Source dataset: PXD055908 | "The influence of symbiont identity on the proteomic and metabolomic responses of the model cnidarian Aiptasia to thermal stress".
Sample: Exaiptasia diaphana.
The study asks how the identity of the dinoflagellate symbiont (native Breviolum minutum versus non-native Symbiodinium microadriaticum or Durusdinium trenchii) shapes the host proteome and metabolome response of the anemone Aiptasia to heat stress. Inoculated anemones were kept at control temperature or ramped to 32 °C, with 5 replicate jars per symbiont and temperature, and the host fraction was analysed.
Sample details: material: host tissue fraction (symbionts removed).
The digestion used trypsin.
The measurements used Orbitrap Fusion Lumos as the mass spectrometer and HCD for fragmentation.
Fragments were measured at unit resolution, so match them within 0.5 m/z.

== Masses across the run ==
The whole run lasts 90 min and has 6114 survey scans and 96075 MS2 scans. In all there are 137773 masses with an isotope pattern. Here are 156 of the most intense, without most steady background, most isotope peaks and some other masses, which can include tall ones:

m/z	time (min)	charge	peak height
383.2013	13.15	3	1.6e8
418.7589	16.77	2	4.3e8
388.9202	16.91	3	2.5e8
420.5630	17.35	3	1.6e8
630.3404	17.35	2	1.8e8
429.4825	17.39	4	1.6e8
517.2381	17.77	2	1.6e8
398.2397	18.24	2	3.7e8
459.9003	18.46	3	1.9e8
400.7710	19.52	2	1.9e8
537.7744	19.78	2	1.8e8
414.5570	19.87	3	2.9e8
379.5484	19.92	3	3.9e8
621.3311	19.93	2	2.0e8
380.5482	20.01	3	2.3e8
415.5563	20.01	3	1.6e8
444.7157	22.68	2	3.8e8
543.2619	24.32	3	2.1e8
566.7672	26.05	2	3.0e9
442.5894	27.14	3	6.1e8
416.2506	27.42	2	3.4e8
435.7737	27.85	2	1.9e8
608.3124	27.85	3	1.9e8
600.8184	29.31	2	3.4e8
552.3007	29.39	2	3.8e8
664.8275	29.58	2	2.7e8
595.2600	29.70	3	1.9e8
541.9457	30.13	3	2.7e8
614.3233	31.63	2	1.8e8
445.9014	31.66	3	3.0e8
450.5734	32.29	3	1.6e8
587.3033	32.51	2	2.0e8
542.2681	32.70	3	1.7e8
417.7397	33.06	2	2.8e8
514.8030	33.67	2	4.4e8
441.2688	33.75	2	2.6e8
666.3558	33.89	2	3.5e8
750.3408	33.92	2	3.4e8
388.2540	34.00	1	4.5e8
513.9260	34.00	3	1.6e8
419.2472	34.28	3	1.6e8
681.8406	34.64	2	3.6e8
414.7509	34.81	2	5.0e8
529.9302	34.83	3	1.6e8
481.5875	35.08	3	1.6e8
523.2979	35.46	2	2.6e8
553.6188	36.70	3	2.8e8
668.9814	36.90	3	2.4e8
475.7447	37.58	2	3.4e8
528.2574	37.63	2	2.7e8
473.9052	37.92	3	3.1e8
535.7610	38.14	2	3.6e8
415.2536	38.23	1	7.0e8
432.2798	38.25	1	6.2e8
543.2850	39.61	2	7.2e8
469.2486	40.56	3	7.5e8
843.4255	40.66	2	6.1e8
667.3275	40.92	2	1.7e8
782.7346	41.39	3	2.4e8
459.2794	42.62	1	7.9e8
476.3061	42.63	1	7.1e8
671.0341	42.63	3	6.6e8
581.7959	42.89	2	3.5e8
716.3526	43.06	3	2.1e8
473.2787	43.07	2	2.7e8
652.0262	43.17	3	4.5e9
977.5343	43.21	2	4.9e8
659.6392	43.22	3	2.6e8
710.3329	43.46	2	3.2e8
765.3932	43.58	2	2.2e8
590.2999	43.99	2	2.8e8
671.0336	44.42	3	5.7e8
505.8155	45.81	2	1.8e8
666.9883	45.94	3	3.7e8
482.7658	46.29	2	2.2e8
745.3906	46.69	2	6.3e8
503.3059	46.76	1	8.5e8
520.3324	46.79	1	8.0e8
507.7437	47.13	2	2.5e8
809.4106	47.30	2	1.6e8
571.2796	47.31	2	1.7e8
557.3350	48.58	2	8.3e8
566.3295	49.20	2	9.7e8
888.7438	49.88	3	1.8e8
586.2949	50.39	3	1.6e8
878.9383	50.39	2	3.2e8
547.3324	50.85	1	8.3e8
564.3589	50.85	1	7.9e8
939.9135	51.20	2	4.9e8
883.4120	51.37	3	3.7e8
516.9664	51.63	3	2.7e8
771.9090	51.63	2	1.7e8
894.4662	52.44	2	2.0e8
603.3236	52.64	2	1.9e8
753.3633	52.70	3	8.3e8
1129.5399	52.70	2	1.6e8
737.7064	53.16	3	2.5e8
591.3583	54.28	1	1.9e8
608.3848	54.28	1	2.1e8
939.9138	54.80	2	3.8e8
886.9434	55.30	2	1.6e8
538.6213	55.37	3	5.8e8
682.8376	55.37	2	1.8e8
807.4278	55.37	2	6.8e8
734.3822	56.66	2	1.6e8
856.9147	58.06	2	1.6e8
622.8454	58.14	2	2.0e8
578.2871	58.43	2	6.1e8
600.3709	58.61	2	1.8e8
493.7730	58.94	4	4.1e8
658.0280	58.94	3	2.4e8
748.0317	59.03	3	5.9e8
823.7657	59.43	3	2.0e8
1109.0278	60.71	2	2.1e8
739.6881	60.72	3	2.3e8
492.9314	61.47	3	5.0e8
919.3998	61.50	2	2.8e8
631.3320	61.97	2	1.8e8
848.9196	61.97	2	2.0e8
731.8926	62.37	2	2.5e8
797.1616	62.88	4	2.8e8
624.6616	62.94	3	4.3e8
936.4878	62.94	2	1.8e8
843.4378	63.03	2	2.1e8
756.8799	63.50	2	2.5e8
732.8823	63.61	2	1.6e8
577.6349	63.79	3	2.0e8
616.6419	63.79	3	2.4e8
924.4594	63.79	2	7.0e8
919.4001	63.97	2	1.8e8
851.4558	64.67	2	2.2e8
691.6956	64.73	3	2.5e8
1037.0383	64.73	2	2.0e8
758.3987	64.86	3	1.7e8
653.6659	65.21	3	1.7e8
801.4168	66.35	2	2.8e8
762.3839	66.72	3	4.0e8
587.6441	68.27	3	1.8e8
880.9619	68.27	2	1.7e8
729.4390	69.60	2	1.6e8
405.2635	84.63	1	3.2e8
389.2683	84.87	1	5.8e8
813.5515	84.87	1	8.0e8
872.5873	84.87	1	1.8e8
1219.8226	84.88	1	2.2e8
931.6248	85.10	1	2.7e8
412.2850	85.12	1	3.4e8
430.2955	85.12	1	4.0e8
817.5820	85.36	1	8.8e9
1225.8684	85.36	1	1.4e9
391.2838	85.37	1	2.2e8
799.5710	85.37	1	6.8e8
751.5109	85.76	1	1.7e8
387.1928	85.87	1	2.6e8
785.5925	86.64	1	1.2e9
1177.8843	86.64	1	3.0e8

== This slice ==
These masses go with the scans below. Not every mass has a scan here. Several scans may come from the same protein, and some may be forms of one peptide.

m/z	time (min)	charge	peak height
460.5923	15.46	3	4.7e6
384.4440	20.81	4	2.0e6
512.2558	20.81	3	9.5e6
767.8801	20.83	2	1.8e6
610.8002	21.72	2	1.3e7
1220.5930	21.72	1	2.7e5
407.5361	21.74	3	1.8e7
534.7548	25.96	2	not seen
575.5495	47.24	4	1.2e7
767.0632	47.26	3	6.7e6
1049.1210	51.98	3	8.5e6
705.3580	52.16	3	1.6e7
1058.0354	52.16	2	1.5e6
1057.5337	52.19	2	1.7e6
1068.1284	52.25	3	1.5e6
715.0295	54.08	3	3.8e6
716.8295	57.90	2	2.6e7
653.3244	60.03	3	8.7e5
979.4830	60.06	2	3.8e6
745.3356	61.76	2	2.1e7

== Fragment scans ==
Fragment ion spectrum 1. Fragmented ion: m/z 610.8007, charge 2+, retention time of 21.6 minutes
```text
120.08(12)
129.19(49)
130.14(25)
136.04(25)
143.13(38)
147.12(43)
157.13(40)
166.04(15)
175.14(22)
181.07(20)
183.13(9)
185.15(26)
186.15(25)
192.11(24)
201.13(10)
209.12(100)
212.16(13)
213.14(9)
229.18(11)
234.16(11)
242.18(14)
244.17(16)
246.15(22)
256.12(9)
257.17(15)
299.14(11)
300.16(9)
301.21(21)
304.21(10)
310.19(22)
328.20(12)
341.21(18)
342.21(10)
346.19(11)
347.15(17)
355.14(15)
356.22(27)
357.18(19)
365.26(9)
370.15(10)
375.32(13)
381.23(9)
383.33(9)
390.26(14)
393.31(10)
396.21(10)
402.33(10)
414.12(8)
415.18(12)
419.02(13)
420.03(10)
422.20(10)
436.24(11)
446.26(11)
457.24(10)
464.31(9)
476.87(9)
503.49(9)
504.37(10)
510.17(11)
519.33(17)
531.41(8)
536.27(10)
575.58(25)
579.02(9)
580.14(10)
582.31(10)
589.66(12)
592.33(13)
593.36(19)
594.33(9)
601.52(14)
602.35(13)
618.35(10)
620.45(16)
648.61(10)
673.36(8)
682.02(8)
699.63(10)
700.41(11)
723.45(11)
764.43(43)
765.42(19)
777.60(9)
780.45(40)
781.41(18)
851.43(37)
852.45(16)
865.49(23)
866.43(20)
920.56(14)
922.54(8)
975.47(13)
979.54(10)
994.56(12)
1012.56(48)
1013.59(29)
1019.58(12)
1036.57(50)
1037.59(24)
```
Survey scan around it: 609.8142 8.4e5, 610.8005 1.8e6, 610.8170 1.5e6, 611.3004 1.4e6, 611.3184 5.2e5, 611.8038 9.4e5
Ion assignments: 147.12 = y1 +K, 246.15 = y2 +V, 375.32 = y3 +E, 504.37 = y4 +E, 764.43 = y6 +PY, 865.49 = y7 +T, 1012.56 = y8 +F, 209.12 = b2 +AH, 356.22 = b3 +F, 457.24 = b4 +T, 975.47 = b8, 129.19 = y1-18, 229.18 = y2-17, 994.56 = y8-18, 536.27 = b5-18, 181.07 = a2, 328.20 = a3, 120.08 = F immonium, 136.04 = Y immonium, 765.42 = y6 13C, 1013.59 = y8 13C
Candidates, best first: {"AHFTPYEEVK": 0.99}
Source protein: MD-2-related lipid-recognition domain-containing protein (A0A913X082)

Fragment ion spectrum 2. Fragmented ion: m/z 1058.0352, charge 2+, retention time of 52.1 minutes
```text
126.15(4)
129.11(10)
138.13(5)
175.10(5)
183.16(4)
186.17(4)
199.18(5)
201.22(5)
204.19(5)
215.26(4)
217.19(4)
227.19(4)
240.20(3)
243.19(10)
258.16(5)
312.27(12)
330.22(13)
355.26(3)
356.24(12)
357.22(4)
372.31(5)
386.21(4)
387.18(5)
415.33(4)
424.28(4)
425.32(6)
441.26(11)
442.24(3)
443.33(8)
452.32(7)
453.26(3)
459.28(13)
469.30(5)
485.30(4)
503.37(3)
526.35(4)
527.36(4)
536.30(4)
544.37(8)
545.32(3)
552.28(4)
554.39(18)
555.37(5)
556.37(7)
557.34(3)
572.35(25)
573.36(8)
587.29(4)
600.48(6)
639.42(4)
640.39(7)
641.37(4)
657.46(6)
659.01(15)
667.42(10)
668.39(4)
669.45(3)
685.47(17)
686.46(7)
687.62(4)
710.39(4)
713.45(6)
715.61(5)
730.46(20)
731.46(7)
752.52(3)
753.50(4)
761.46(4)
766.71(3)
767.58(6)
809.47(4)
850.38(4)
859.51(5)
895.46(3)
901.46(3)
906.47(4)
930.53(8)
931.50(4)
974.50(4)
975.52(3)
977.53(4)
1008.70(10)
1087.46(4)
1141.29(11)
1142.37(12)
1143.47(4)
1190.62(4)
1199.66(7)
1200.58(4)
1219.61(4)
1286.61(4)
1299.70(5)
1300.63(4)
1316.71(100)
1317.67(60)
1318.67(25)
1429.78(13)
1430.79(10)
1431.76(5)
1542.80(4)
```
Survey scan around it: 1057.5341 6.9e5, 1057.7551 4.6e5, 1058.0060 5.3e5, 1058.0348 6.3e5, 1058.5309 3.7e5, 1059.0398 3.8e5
Ion assignments: 175.10 = y1 +R, 730.46 = y6, 859.51 = y7 +E, 930.53 = y8 +A, 1219.61 = y10 +C(cam)E, 1316.71 = y11 +P, 659.01 = y11^2, 1429.78 = y12 +I, 1542.80 = y13 +I, 201.22 = b2 +LS, 330.22 = b3 +E, 443.33 = b4 +L, 572.35 = b5 +E, 685.47 = b6 +I, 713.45 = y6-17, 1299.70 = y11-17, 183.16 = b2-18, 312.27 = b3-18, 425.32 = b4-18, 554.39 = b5-18, 667.42 = b6-18, 415.33 = a4, 544.37 = a5, 657.46 = a6, 573.36 = b5 13C, 668.39 = b6-18 13C, 686.46 = b6 13C, 731.46 = y6 13C, 931.50 = y8 13C, 1300.63 = y11-17 13C, 1317.67 = y11 13C, 1430.79 = y12 13C
Candidates, best first: {"LSELEIIPC(cam)EAEPC(cam)GLKR picked at isotope +1": 0.99}
Source protein: MD-2-related lipid-recognition domain-containing protein (A0A913X082)

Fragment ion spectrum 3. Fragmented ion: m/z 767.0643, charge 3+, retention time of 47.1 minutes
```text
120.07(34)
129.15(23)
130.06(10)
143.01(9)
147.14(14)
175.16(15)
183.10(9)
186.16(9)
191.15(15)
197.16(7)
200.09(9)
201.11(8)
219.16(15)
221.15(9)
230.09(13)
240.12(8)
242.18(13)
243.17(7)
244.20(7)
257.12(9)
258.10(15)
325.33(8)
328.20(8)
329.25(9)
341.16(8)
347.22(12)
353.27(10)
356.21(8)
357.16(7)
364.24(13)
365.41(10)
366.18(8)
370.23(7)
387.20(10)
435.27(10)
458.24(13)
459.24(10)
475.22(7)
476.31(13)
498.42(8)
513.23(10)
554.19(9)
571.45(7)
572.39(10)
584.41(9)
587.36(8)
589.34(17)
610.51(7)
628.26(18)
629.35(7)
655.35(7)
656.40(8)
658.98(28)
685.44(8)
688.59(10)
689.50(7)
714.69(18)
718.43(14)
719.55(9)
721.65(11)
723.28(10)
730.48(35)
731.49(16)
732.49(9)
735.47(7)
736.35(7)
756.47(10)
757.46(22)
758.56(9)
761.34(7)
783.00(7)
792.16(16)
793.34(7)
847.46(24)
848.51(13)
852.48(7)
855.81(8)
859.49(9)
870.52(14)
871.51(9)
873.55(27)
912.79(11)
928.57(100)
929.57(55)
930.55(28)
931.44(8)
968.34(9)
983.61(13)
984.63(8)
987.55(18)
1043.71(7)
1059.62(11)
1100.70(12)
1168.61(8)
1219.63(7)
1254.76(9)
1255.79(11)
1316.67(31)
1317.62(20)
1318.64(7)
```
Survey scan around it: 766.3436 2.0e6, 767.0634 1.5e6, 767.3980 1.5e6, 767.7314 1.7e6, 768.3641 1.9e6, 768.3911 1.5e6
Ion assignments: 175.16 = y1 +R, 730.48 = y6, 859.49 = y7 +E, 930.55 = y8 +A, 1059.62 = y9 +E, 1219.63 = y10 +C(cam), 1316.67 = y11 +P, 658.98 = y11^2, 186.16 = b2 +GK, 757.46 = b7, 870.52 = b8 +I, 983.61 = b9 +I, 685.44 = b12^2 +PC(cam)E, 852.48 = b8-18, 761.34 = precursor-18^3, 731.49 = y6 13C, 758.56 = b7 13C, 871.51 = b8 13C, 931.44 = y8 13C, 984.63 = b9 13C, 1317.62 = y11 13C
Candidates, best first: {"GKLSELEIIPC(cam)EAEPC(cam)GLKR": 0.99}
Source protein: MD-2-related lipid-recognition domain-containing protein (A0A913X082)

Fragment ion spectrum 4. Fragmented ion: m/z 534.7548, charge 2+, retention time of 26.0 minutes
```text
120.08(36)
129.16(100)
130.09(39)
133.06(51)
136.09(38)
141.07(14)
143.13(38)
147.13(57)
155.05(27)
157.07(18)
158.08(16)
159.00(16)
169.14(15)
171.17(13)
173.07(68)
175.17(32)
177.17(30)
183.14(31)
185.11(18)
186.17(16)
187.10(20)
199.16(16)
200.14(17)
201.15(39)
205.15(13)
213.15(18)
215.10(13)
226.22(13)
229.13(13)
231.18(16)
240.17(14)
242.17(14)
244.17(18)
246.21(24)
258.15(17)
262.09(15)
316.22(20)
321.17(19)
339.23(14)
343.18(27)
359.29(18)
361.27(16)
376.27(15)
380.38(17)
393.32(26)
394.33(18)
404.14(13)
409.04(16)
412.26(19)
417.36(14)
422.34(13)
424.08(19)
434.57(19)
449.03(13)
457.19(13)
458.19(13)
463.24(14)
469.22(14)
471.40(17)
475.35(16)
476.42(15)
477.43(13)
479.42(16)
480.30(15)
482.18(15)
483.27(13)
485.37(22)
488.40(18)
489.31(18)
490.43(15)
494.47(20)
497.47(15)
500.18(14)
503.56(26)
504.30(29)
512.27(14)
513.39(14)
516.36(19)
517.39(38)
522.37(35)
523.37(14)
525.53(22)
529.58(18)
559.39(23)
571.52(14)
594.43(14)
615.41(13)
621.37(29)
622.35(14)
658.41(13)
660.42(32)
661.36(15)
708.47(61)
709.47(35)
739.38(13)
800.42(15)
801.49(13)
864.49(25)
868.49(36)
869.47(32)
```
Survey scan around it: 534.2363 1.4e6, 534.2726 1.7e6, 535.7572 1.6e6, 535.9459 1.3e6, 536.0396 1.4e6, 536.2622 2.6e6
Ion assignments: 147.13 = y1 +K, 246.21 = y2 +V, 393.32 = y3 +F, 522.37 = y4 +E, 621.37 = y5 +V, 708.47 = y6 +S, 868.49 = y7 +C(cam), 201.15 = b2 +EA, 361.27 = b3 +C(cam), 129.16 = y1-18, 376.27 = y3-17, 504.30 = y4-18, 183.14 = b2-18, 343.18 = b3-18, 173.07 = a2, 120.08 = F immonium, 523.37 = y4 13C, 622.35 = y5 13C, 709.47 = y6 13C
Candidates, best first: {"EAC(cam)SVEFVK": 0.99}
Source protein: Uncharacterized protein (A0A913YLB2)

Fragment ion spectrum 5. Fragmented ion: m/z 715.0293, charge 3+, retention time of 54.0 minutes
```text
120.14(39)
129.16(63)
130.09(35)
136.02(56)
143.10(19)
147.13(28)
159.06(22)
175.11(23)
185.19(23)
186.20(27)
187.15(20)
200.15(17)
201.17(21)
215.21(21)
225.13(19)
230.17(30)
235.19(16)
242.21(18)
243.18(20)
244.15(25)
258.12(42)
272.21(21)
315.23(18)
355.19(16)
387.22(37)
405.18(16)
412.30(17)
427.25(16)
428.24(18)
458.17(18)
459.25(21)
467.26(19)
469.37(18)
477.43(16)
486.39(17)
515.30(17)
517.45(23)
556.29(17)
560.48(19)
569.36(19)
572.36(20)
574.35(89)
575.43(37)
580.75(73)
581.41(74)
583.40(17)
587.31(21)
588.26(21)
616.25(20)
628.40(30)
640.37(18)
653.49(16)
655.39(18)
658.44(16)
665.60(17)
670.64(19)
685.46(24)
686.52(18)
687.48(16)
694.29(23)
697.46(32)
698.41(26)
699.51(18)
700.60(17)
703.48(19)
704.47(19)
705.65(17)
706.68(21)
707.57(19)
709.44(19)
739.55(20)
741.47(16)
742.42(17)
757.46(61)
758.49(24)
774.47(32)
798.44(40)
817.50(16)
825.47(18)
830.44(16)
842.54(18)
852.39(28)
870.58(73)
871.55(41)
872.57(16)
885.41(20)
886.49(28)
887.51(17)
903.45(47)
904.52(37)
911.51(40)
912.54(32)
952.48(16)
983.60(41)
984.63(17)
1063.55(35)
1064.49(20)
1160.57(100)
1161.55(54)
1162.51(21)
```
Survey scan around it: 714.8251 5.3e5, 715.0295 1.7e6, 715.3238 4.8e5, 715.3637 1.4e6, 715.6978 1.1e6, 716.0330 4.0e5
Relative to scan 3, the neutral mass is about 156.10 Da lighter. Recurring here: that scan's b2, b7, b8 and b9. Shifted by that mass: that scan's y6 to 574.35 (y5 here), y7 to 703.48 (y6 here), y8 to 774.47 (y7 here), y9 to 903.45 (y8 here), y10 to 1063.55 (y9 here).
Ion assignments: 147.13 = y1 +K, 477.43 = y4 +C(cam)GL, 574.35 = y5 +P, 703.48 = y6 +E, 774.47 = y7 +A, 903.45 = y8 +E, 1063.55 = y9 +C(cam), 1160.57 = y10 +P, 580.75 = y10^2, 186.20 = b2 +GK, 515.30 = b5 +LSE, 258.12 = b5^2, 628.40 = b6 +L, 757.46 = b7 +E, 870.58 = b8 +I, 983.60 = b9 +I, 129.16 = y1-18, 242.21 = y2-18, 243.18 = y2-17, 459.25 = y4-18, 556.29 = y5-18, 886.49 = y8-17, 842.54 = a8, 575.43 = y5 13C, 871.55 = b8 13C, 887.51 = y8-17 13C, 984.63 = b9 13C, 1064.49 = y9 13C, 1161.55 = y10 13C
Candidates, best first: {"GKLSELEIIPC(cam)EAEPC(cam)GLK": 0.99}
Source protein: MD-2-related lipid-recognition domain-containing protein (A0A913X082)

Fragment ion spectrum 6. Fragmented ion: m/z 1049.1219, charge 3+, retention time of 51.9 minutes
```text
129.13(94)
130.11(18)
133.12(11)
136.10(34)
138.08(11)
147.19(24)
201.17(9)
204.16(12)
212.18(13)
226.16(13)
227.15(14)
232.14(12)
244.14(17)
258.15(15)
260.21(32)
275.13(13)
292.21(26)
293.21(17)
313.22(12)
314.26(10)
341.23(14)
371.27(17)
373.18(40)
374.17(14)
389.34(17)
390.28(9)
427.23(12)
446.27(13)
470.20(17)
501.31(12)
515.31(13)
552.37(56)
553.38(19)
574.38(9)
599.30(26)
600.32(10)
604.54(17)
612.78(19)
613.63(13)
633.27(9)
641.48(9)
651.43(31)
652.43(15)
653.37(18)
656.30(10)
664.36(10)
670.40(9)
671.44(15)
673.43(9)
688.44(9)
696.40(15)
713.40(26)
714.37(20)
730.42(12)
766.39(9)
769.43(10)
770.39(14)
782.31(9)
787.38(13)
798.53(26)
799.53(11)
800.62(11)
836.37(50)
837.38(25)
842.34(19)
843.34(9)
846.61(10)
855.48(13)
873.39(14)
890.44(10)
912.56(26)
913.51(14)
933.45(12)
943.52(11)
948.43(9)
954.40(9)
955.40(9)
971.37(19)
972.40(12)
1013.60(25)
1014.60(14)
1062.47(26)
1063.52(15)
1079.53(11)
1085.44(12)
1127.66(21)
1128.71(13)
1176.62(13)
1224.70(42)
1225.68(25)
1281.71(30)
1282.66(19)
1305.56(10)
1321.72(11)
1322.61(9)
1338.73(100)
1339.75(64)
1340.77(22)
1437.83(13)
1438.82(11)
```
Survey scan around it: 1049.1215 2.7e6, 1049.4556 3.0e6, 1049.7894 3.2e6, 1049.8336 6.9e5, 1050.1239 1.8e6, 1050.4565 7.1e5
Ion assignments: 147.19 = y1 +K, 260.21 = y2 +I, 389.34 = y3 +E, 552.37 = y4 +Y, 651.43 = y5 +V, 798.53 = y6 +F, 912.56 = y7 +N, 1013.60 = y8 +T, 1127.66 = y9 +N, 1224.70 = y10 +P, 1281.71 = y11 +G, 1338.73 = y12 +G, 1437.83 = y13 +V, 836.37 = b7, 933.45 = b8 +P, 1062.47 = b9 +E, 1176.62 = b10 +N, 1305.56 = b11 +E, 653.37 = b11^2, 129.13 = y1-18, 371.27 = y3-18, 1321.72 = y12-17, 446.27 = b4-18, 136.10 = Y immonium, 553.38 = y4 13C, 652.43 = y5 13C, 837.38 = b7 13C, 913.51 = y7 13C, 1014.60 = y8 13C, 1063.52 = b9 13C, 1128.71 = y9 13C, 1225.68 = y10 13C, 1282.66 = y11 13C, 1322.61 = y12-17 13C, 1339.75 = y12 13C, 1438.82 = y13 13C
Candidates, best first: {"GDYKPC(cam)DPENEENC(cam)VGGPNTNFVYEIK": 0.99}
Source protein: Uncharacterized protein (A0A913YLB2)

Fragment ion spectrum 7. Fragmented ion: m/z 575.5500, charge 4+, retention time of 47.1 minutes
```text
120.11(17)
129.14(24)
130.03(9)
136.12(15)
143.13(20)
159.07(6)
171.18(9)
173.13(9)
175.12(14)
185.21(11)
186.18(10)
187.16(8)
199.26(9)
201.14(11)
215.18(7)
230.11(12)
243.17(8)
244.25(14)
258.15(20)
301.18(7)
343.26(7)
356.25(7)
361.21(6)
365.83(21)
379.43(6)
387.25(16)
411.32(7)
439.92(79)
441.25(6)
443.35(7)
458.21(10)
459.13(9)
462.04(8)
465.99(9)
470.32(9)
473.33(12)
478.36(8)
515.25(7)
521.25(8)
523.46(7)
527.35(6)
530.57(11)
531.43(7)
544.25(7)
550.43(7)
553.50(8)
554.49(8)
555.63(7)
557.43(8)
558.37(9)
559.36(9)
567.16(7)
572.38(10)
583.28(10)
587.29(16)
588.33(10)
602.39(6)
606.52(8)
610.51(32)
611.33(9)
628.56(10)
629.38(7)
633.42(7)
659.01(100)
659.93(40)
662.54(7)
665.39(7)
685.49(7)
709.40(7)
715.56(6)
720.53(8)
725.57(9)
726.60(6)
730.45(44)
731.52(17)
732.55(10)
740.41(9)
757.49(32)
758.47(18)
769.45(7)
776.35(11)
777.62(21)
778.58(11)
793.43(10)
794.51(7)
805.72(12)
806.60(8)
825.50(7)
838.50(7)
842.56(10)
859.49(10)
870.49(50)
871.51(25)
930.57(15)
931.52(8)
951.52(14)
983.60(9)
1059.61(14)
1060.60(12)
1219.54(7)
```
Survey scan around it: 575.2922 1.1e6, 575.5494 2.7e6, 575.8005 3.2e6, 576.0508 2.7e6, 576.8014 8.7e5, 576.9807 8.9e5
Same neutral mass as scan 3, in a different charge state and at about the same time. Shared peaks include that scan's b12^2, y1, y6, y7, y8, y9, y10 and y11^2.
Ion assignments: 175.12 = y1 +R, 473.33 = y4 +GLK, 633.42 = y5 +C(cam), 730.45 = y6 +P, 365.83 = y6^2, 859.49 = y7 +E, 930.57 = y8 +A, 465.99 = y8^2, 1059.61 = y9 +E, 1219.54 = y10 +C(cam), 610.51 = y10^2, 659.01 = y11^2 +P, 439.92 = y11^3, 715.56 = y12^2 +I, 515.25 = b5, 258.15 = b5^2, 628.56 = b6 +L, 757.49 = b7 +E, 379.43 = b7^2, 870.49 = b8 +I, 983.60 = b9 +I, 685.49 = b12^2 +PC(cam)E, 740.41 = b7-17, 842.56 = a8 or y7-17, 731.52 = y6 13C, 758.47 = b7 13C, 871.51 = b8 13C, 931.52 = y8 13C, 1060.60 = y9 13C
Candidates, best first: {"GKLSELEIIPC(cam)EAEPC(cam)GLKR": 0.99}
Source protein: MD-2-related lipid-recognition domain-containing protein (A0A913X082)

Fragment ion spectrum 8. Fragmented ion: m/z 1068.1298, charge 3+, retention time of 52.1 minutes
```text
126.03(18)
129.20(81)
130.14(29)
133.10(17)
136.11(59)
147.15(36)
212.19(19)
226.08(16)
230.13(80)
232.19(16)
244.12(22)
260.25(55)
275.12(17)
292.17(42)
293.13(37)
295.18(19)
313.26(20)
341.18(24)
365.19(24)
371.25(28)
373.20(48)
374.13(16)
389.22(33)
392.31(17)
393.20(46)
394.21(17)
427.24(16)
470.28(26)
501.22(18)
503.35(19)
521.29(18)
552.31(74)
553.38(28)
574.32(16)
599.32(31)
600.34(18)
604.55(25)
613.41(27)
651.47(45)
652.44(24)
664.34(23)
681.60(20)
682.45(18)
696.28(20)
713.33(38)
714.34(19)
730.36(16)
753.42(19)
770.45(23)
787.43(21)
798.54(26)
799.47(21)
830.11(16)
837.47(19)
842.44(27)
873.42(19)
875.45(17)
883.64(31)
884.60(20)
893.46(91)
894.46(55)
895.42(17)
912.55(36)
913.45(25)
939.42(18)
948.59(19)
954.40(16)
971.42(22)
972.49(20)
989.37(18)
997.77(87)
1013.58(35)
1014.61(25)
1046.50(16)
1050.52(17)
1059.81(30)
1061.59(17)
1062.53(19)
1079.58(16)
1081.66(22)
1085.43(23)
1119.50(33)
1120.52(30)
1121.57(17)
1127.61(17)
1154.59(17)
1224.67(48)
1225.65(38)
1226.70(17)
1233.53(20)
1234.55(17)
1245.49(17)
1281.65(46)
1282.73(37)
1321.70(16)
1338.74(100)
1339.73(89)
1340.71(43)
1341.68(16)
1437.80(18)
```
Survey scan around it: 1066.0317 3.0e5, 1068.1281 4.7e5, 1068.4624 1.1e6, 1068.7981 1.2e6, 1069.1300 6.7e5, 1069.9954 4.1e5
Compared with scan 6, this peptide measures about 57.02 Da heavier. Recurring here: that scan's y6, y7, y8, y9, y10, y11, y12 and y13. Moved by the same mass: scan 6's b7 to 893.46, b9 to 1119.50, b10 to 1233.53.
Ion assignments: 147.15 = y1 +K, 260.25 = y2 +I, 389.22 = y3 +E, 552.31 = y4 +Y, 651.47 = y5 +V, 798.54 = y6 +F, 912.55 = y7 +N, 1013.58 = y8 +T, 1127.61 = y9 +N, 1224.67 = y10 +P, 1281.65 = y11 +G, 1338.74 = y12 +G, 1437.80 = y13 +V, 230.13 = b2 +(cam)-GD, 393.20 = b3 +Y, 521.29 = b4 +K, 893.46 = b7 +PC(cam)D, 1119.50 = b9 +PE, 1233.53 = b10 +N, 883.64 = b14^2, 129.20 = y1-18, 371.25 = y3-18, 1321.70 = y12-17, 503.35 = b4-18, 365.19 = a3, 1062.53 = precursor-18^3, 136.11 = Y immonium, 394.21 = b3 13C, 553.38 = y4 13C, 652.44 = y5 13C, 894.46 = b7 13C, 913.45 = y7 13C, 1014.61 = y8 13C, 1225.65 = y10 13C, 1234.55 = b10 13C, 1282.73 = y11 13C, 1339.73 = y12 13C
Candidates, best first: {"(cam)-GDYKPC(cam)DPENEENC(cam)VGGPNTNFVYEIK": 0.70}
Source protein: Uncharacterized protein (A0A913YLB2), if the peptide is right

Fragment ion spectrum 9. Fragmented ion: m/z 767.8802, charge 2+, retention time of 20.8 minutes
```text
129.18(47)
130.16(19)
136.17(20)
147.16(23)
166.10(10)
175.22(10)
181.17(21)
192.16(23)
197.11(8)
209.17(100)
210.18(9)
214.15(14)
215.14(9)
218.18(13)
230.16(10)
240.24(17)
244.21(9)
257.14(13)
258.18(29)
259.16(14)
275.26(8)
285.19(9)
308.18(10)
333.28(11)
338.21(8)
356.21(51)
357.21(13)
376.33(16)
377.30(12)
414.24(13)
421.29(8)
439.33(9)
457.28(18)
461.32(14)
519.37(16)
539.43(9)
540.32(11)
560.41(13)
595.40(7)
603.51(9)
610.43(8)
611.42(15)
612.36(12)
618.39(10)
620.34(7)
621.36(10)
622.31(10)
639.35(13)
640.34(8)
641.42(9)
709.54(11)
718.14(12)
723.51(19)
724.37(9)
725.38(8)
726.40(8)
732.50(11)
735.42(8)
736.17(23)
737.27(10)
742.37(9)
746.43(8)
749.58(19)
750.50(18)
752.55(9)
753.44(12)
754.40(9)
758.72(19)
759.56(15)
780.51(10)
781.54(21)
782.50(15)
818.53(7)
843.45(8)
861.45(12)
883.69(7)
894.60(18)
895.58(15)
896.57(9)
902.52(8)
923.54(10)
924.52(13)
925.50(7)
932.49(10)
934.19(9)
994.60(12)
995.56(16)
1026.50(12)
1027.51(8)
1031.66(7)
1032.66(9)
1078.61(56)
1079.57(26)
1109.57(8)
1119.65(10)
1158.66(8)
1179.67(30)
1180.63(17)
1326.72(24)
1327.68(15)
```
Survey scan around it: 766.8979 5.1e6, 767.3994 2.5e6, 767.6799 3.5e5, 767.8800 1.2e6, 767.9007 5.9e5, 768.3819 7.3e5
Relative to scan 1, the neutral mass is about 314.16 Da heavier. Recurring here: that scan's b2, b3, b4 and y1. Moved by the same mass: scan 1's y2 to 560.41 (y5 here), y6 to 1078.61 (y9 here), y7 to 1179.67 (y10 here), y8 to 1326.72 (y11 here).
Ion assignments: 147.16 = y1 +K, 218.18 = y2 +A, 333.28 = y3 +D, 461.32 = y4 +K, 560.41 = y5 +V, 1078.61 = y9, 1179.67 = y10 +T, 1326.72 = y11 +F, 732.50 = y12^2 +H, 209.17 = b2 +AH, 356.21 = b3 +F, 457.28 = b4 +T, 129.18 = y1-18, 338.21 = b3-18, 439.33 = b4-18, 181.17 = a2, 136.17 = Y immonium, 357.21 = b3 13C, 1079.57 = y9 13C, 1180.63 = y10 13C, 1327.68 = y11 13C
Candidates, best first: {"AHFTPYEEVKDAK": 0.99}
Source protein: MD-2-related lipid-recognition domain-containing protein (A0A913X082)

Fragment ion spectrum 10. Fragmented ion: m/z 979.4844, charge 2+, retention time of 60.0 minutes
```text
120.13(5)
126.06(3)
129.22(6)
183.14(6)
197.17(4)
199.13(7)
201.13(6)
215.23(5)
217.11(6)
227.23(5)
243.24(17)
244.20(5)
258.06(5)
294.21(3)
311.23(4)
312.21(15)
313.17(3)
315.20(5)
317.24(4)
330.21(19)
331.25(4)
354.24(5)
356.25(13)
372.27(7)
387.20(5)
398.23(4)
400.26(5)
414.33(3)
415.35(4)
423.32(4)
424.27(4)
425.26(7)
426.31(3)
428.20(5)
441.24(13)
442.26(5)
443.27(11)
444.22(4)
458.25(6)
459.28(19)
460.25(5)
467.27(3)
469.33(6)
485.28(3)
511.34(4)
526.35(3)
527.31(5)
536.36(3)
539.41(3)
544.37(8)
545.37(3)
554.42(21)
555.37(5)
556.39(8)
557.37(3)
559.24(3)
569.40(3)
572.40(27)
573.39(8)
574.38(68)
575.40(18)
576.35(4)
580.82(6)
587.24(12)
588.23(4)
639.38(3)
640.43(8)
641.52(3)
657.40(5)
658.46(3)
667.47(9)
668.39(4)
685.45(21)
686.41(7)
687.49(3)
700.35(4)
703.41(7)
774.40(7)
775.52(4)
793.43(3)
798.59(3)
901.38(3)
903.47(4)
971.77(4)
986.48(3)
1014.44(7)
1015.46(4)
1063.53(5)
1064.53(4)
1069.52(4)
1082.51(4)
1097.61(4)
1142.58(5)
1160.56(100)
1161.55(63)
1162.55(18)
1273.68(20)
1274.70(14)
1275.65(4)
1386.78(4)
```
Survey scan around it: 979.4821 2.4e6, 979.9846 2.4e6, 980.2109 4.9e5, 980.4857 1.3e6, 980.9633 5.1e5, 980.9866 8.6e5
Compared with scan 5, this peptide measures about 185.11 Da lighter. Shared peaks include that scan's y5, y6, y7, y8, y9, y10 and y10^2. Moved by the same mass: that scan's b5 to 330.21 (b3 here), b6 to 443.27 (b4 here), b7 to 572.40 (b5 here), b8 to 685.45 (b6 here), b9 to 798.59 (b7 here).
Ion assignments: 317.24 = y3 +GLK, 574.38 = y5 +PC(cam), 703.41 = y6 +E, 774.40 = y7 +A, 903.47 = y8 +E, 1063.53 = y9 +C(cam), 1160.56 = y10 +P, 580.82 = y10^2, 1273.68 = y11 +I, 1386.78 = y12 +I, 201.13 = b2 +LS, 330.21 = b3 +E, 443.27 = b4 +L, 572.40 = b5 +E, 685.45 = b6 +I, 798.59 = b7 +I, 129.22 = y1-18, 243.24 = y2-17, 459.28 = y4-18, 556.39 = y5-18, 1142.58 = y10-18, 183.14 = b2-18, 312.21 = b3-18, 425.26 = b4-18, 554.42 = b5-18, 667.47 = b6-18, 415.35 = a4, 544.37 = a5, 657.40 = a6, 444.22 = b4 13C, 573.39 = b5 13C, 575.40 = y5 13C, 668.39 = b6-18 13C, 775.52 = y7 13C, 1064.53 = y9 13C, 1161.55 = y10 13C, 1274.70 = y11 13C
Candidates, best first: {"LSELEIIPC(cam)EAEPC(cam)GLK": 0.99}
Source protein: MD-2-related lipid-recognition domain-containing protein (A0A913X082)

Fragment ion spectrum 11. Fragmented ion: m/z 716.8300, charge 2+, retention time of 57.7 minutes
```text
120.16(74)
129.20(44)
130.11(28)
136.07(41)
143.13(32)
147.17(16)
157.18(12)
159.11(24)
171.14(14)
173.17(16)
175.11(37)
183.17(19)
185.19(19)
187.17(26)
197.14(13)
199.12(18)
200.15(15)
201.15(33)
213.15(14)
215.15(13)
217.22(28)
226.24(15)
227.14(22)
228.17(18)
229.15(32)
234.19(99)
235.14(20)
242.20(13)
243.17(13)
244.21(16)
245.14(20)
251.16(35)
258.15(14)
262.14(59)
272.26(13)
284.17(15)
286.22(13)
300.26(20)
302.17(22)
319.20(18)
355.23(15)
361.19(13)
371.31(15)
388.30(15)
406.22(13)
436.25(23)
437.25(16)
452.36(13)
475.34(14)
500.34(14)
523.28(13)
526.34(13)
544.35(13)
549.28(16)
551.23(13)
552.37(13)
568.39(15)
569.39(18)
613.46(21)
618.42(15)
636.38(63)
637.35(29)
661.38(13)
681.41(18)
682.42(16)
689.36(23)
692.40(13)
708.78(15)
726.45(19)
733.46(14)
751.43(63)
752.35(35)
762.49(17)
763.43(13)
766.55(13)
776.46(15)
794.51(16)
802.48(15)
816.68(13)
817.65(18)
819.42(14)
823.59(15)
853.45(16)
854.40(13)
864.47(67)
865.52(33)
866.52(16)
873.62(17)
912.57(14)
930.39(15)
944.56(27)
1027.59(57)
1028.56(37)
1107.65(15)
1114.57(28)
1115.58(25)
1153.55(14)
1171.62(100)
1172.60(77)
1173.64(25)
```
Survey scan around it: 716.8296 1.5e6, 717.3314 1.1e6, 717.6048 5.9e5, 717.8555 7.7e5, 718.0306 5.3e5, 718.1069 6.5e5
Ion assignments: 175.11 = y1 +R, 436.25 = y3 +TC(cam), 549.28 = y4 +L, 636.38 = y5 +S, 751.43 = y6 +D, 864.47 = y7 +L, 1027.59 = y8 +Y, 1114.57 = y9 +S, 1171.62 = y10 +G, 262.14 = b2 +NF, 319.20 = b3 +G, 406.22 = b4 +S, 569.39 = b5 +Y, 157.18 = y1-18, 1153.55 = y10-18, 244.21 = b2-18, 245.14 = b2-17, 302.17 = b3-17, 388.30 = b4-18, 551.23 = b5-18, 234.19 = a2, 120.16 = F immonium, 136.07 = Y immonium, 637.35 = y5 13C, 752.35 = y6 13C, 865.52 = y7 13C, 1028.56 = y8 13C, 1115.58 = y9 13C, 1172.60 = y10 13C
Candidates, best first: {"NFGSYLDSLTC(cam)R": 0.99}
Source protein: Uncharacterized protein (A0A913YLB2)

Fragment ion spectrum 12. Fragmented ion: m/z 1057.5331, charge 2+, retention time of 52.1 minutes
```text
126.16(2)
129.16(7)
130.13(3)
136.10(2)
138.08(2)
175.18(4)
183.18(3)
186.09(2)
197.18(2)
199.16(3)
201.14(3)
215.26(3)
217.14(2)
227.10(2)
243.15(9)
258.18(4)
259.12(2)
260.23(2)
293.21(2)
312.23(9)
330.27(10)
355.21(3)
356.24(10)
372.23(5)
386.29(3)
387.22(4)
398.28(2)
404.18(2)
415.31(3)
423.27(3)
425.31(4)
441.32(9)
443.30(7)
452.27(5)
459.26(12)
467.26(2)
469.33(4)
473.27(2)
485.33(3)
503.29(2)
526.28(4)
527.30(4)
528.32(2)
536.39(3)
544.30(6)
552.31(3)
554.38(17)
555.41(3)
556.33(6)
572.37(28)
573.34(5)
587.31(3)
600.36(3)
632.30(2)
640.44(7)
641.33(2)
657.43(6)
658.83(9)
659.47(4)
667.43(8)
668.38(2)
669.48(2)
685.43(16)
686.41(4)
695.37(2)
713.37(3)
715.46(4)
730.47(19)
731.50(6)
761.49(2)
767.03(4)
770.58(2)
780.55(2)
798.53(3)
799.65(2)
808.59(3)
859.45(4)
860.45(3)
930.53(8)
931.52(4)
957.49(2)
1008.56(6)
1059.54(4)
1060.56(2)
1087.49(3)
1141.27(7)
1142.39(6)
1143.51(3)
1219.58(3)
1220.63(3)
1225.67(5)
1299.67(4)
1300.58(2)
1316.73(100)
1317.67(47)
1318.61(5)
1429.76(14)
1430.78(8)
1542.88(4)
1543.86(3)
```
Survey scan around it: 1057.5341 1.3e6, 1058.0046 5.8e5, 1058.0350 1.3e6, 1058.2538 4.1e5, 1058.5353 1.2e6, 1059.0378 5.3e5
Compared with scan 10, this peptide measures about 156.10 Da heavier. Recurring here: that scan's b2, b3, b4, b5, b6 and b7. Moved by the same mass: that scan's y5 to 730.47 (y6 here), y6 to 859.45 (y7 here), y7 to 930.53 (y8 here), y8 to 1059.54 (y9 here), y9 to 1219.58 (y10 here).
Ion assignments: 175.18 = y1 +R, 730.47 = y6, 859.45 = y7 +E, 930.53 = y8 +A, 1059.54 = y9 +E, 1219.58 = y10 +C(cam), 1316.73 = y11 +P, 658.83 = y11^2, 1429.76 = y12 +I, 1542.88 = y13 +I, 957.49 = y16^2 +ELE, 201.14 = b2 +LS, 330.27 = b3 +E, 443.30 = b4 +L, 572.37 = b5 +E, 685.43 = b6 +I, 798.53 = b7 +I, 1299.67 = y11-17, 183.18 = b2-18, 312.23 = b3-18, 425.31 = b4-18, 554.38 = b5-18, 667.43 = b6-18, 780.55 = b7-18, 415.31 = a4, 544.30 = a5, 657.43 = a6, 770.58 = a7, 555.41 = b5-18 13C, 573.34 = b5 13C, 668.38 = b6-18 13C, 686.41 = b6 13C, 731.50 = y6 13C, 860.45 = y7 13C, 931.52 = y8 13C, 1060.56 = y9 13C, 1220.63 = y10 13C, 1300.58 = y11-17 13C, 1317.67 = y11 13C, 1430.78 = y12 13C, 1543.86 = y13 13C
Candidates, best first: {"LSELEIIPC(cam)EAEPC(cam)GLKR": 0.99}
Source protein: MD-2-related lipid-recognition domain-containing protein (A0A913X082)

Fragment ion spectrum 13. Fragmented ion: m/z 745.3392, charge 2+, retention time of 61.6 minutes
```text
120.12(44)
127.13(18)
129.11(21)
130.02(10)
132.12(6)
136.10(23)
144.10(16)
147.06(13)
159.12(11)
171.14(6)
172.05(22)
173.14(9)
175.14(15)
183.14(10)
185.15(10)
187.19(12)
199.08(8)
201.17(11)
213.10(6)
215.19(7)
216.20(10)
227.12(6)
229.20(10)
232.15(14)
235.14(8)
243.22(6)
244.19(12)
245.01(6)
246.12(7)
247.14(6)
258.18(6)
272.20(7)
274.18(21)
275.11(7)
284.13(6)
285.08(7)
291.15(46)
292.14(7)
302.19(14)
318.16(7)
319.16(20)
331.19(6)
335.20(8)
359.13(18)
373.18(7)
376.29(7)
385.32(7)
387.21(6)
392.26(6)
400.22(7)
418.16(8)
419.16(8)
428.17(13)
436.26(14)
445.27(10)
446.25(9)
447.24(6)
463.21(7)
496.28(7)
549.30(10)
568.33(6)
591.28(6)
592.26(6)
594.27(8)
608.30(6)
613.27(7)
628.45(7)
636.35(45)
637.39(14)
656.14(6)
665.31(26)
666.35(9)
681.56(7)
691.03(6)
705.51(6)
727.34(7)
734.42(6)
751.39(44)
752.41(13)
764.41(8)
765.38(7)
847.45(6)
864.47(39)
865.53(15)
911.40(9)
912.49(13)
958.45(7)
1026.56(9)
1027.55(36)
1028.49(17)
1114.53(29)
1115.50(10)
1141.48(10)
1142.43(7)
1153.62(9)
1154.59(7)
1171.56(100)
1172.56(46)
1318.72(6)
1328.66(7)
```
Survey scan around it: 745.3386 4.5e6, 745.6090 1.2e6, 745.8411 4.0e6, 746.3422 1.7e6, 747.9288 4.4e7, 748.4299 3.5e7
Relative to scan 11, the neutral mass is about 57.02 Da heavier. Recurring here: that scan's y3, y4, y5, y6, y7, y8, y9 and y10. Shifted by that mass: that scan's b2 to 319.16, b4 to 463.21.
Ion assignments: 175.14 = y1 +R, 335.20 = y2 +C(cam), 436.26 = y3 +T, 549.30 = y4 +L, 636.35 = y5 +S, 751.39 = y6 +D, 864.47 = y7 +L, 1027.55 = y8 +Y, 1114.53 = y9 +S, 1171.56 = y10 +G, 1318.72 = y11 +F, 172.05 = b1 +(cam)-N, 319.16 = b2 +F, 463.21 = b4 +GS, 318.16 = y2-17, 418.16 = y3-18, 734.42 = y6-17, 847.45 = y7-17, 1153.62 = y10-18, 302.19 = b2-17, 359.13 = b3-17, 445.27 = b4-18, 608.30 = b5-18, 144.10 = a1, 291.15 = a2, 1026.56 = a9, 120.12 = F immonium, 136.10 = Y immonium, 637.39 = y5 13C, 752.41 = y6 13C, 865.53 = y7 13C, 1028.49 = y8 13C, 1115.50 = y9 13C, 1172.56 = y10 13C
Candidates, best first: {"(cam)-NFGSYLDSLTC(cam)R": 0.85}
Source protein: Uncharacterized protein (A0A913YLB2)

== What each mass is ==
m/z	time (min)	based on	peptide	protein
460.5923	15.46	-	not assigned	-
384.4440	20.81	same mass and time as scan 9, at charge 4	AHFTPYEEVKDAK	MD-2-related lipid-recognition domain-containing protein (A0A913X082)
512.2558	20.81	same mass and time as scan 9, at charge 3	AHFTPYEEVKDAK	MD-2-related lipid-recognition domain-containing protein (A0A913X082)
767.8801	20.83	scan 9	AHFTPYEEVKDAK	MD-2-related lipid-recognition domain-containing protein (A0A913X082)
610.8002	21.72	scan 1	AHFTPYEEVK	MD-2-related lipid-recognition domain-containing protein (A0A913X082)
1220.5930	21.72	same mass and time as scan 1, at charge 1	AHFTPYEEVK	MD-2-related lipid-recognition domain-containing protein (A0A913X082)
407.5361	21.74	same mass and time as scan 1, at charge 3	AHFTPYEEVK	MD-2-related lipid-recognition domain-containing protein (A0A913X082)
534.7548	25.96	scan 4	EAC(cam)SVEFVK	Uncharacterized protein (A0A913YLB2)
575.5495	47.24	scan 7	GKLSELEIIPC(cam)EAEPC(cam)GLKR	MD-2-related lipid-recognition domain-containing protein (A0A913X082)
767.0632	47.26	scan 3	GKLSELEIIPC(cam)EAEPC(cam)GLKR	MD-2-related lipid-recognition domain-containing protein (A0A913X082)
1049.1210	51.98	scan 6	GDYKPC(cam)DPENEENC(cam)VGGPNTNFVYEIK	Uncharacterized protein (A0A913YLB2)
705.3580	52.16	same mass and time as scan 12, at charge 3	LSELEIIPC(cam)EAEPC(cam)GLKR	MD-2-related lipid-recognition domain-containing protein (A0A913X082)
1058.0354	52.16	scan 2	LSELEIIPC(cam)EAEPC(cam)GLKR picked at isotope +1	MD-2-related lipid-recognition domain-containing protein (A0A913X082)
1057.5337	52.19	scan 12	LSELEIIPC(cam)EAEPC(cam)GLKR	MD-2-related lipid-recognition domain-containing protein (A0A913X082)
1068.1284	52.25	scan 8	(cam)-GDYKPC(cam)DPENEENC(cam)VGGPNTNFVYEIK (uncertain)	Uncharacterized protein (A0A913YLB2), if the peptide is right
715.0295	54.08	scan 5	GKLSELEIIPC(cam)EAEPC(cam)GLK	MD-2-related lipid-recognition domain-containing protein (A0A913X082)
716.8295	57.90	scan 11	NFGSYLDSLTC(cam)R	Uncharacterized protein (A0A913YLB2)
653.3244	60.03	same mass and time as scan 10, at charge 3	LSELEIIPC(cam)EAEPC(cam)GLK	MD-2-related lipid-recognition domain-containing protein (A0A913X082)
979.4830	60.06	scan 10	LSELEIIPC(cam)EAEPC(cam)GLK	MD-2-related lipid-recognition domain-containing protein (A0A913X082)
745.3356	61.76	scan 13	(cam)-NFGSYLDSLTC(cam)R	Uncharacterized protein (A0A913YLB2)

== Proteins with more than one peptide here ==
- Scans 1, 2, 3, 5, 7, 9, 10 and 12: 6 peptides of MD-2-related lipid-recognition domain-containing protein (A0A913X082). These scans cover residues 33-52 and 60-72 of its 150 residues.
- Scans 4, 6, 11 and 13: 3 peptides of Uncharacterized protein (A0A913YLB2). These scans cover residues 50-58, 88-99 and 142-168 of its 303 residues. Scan 8 may belong here too.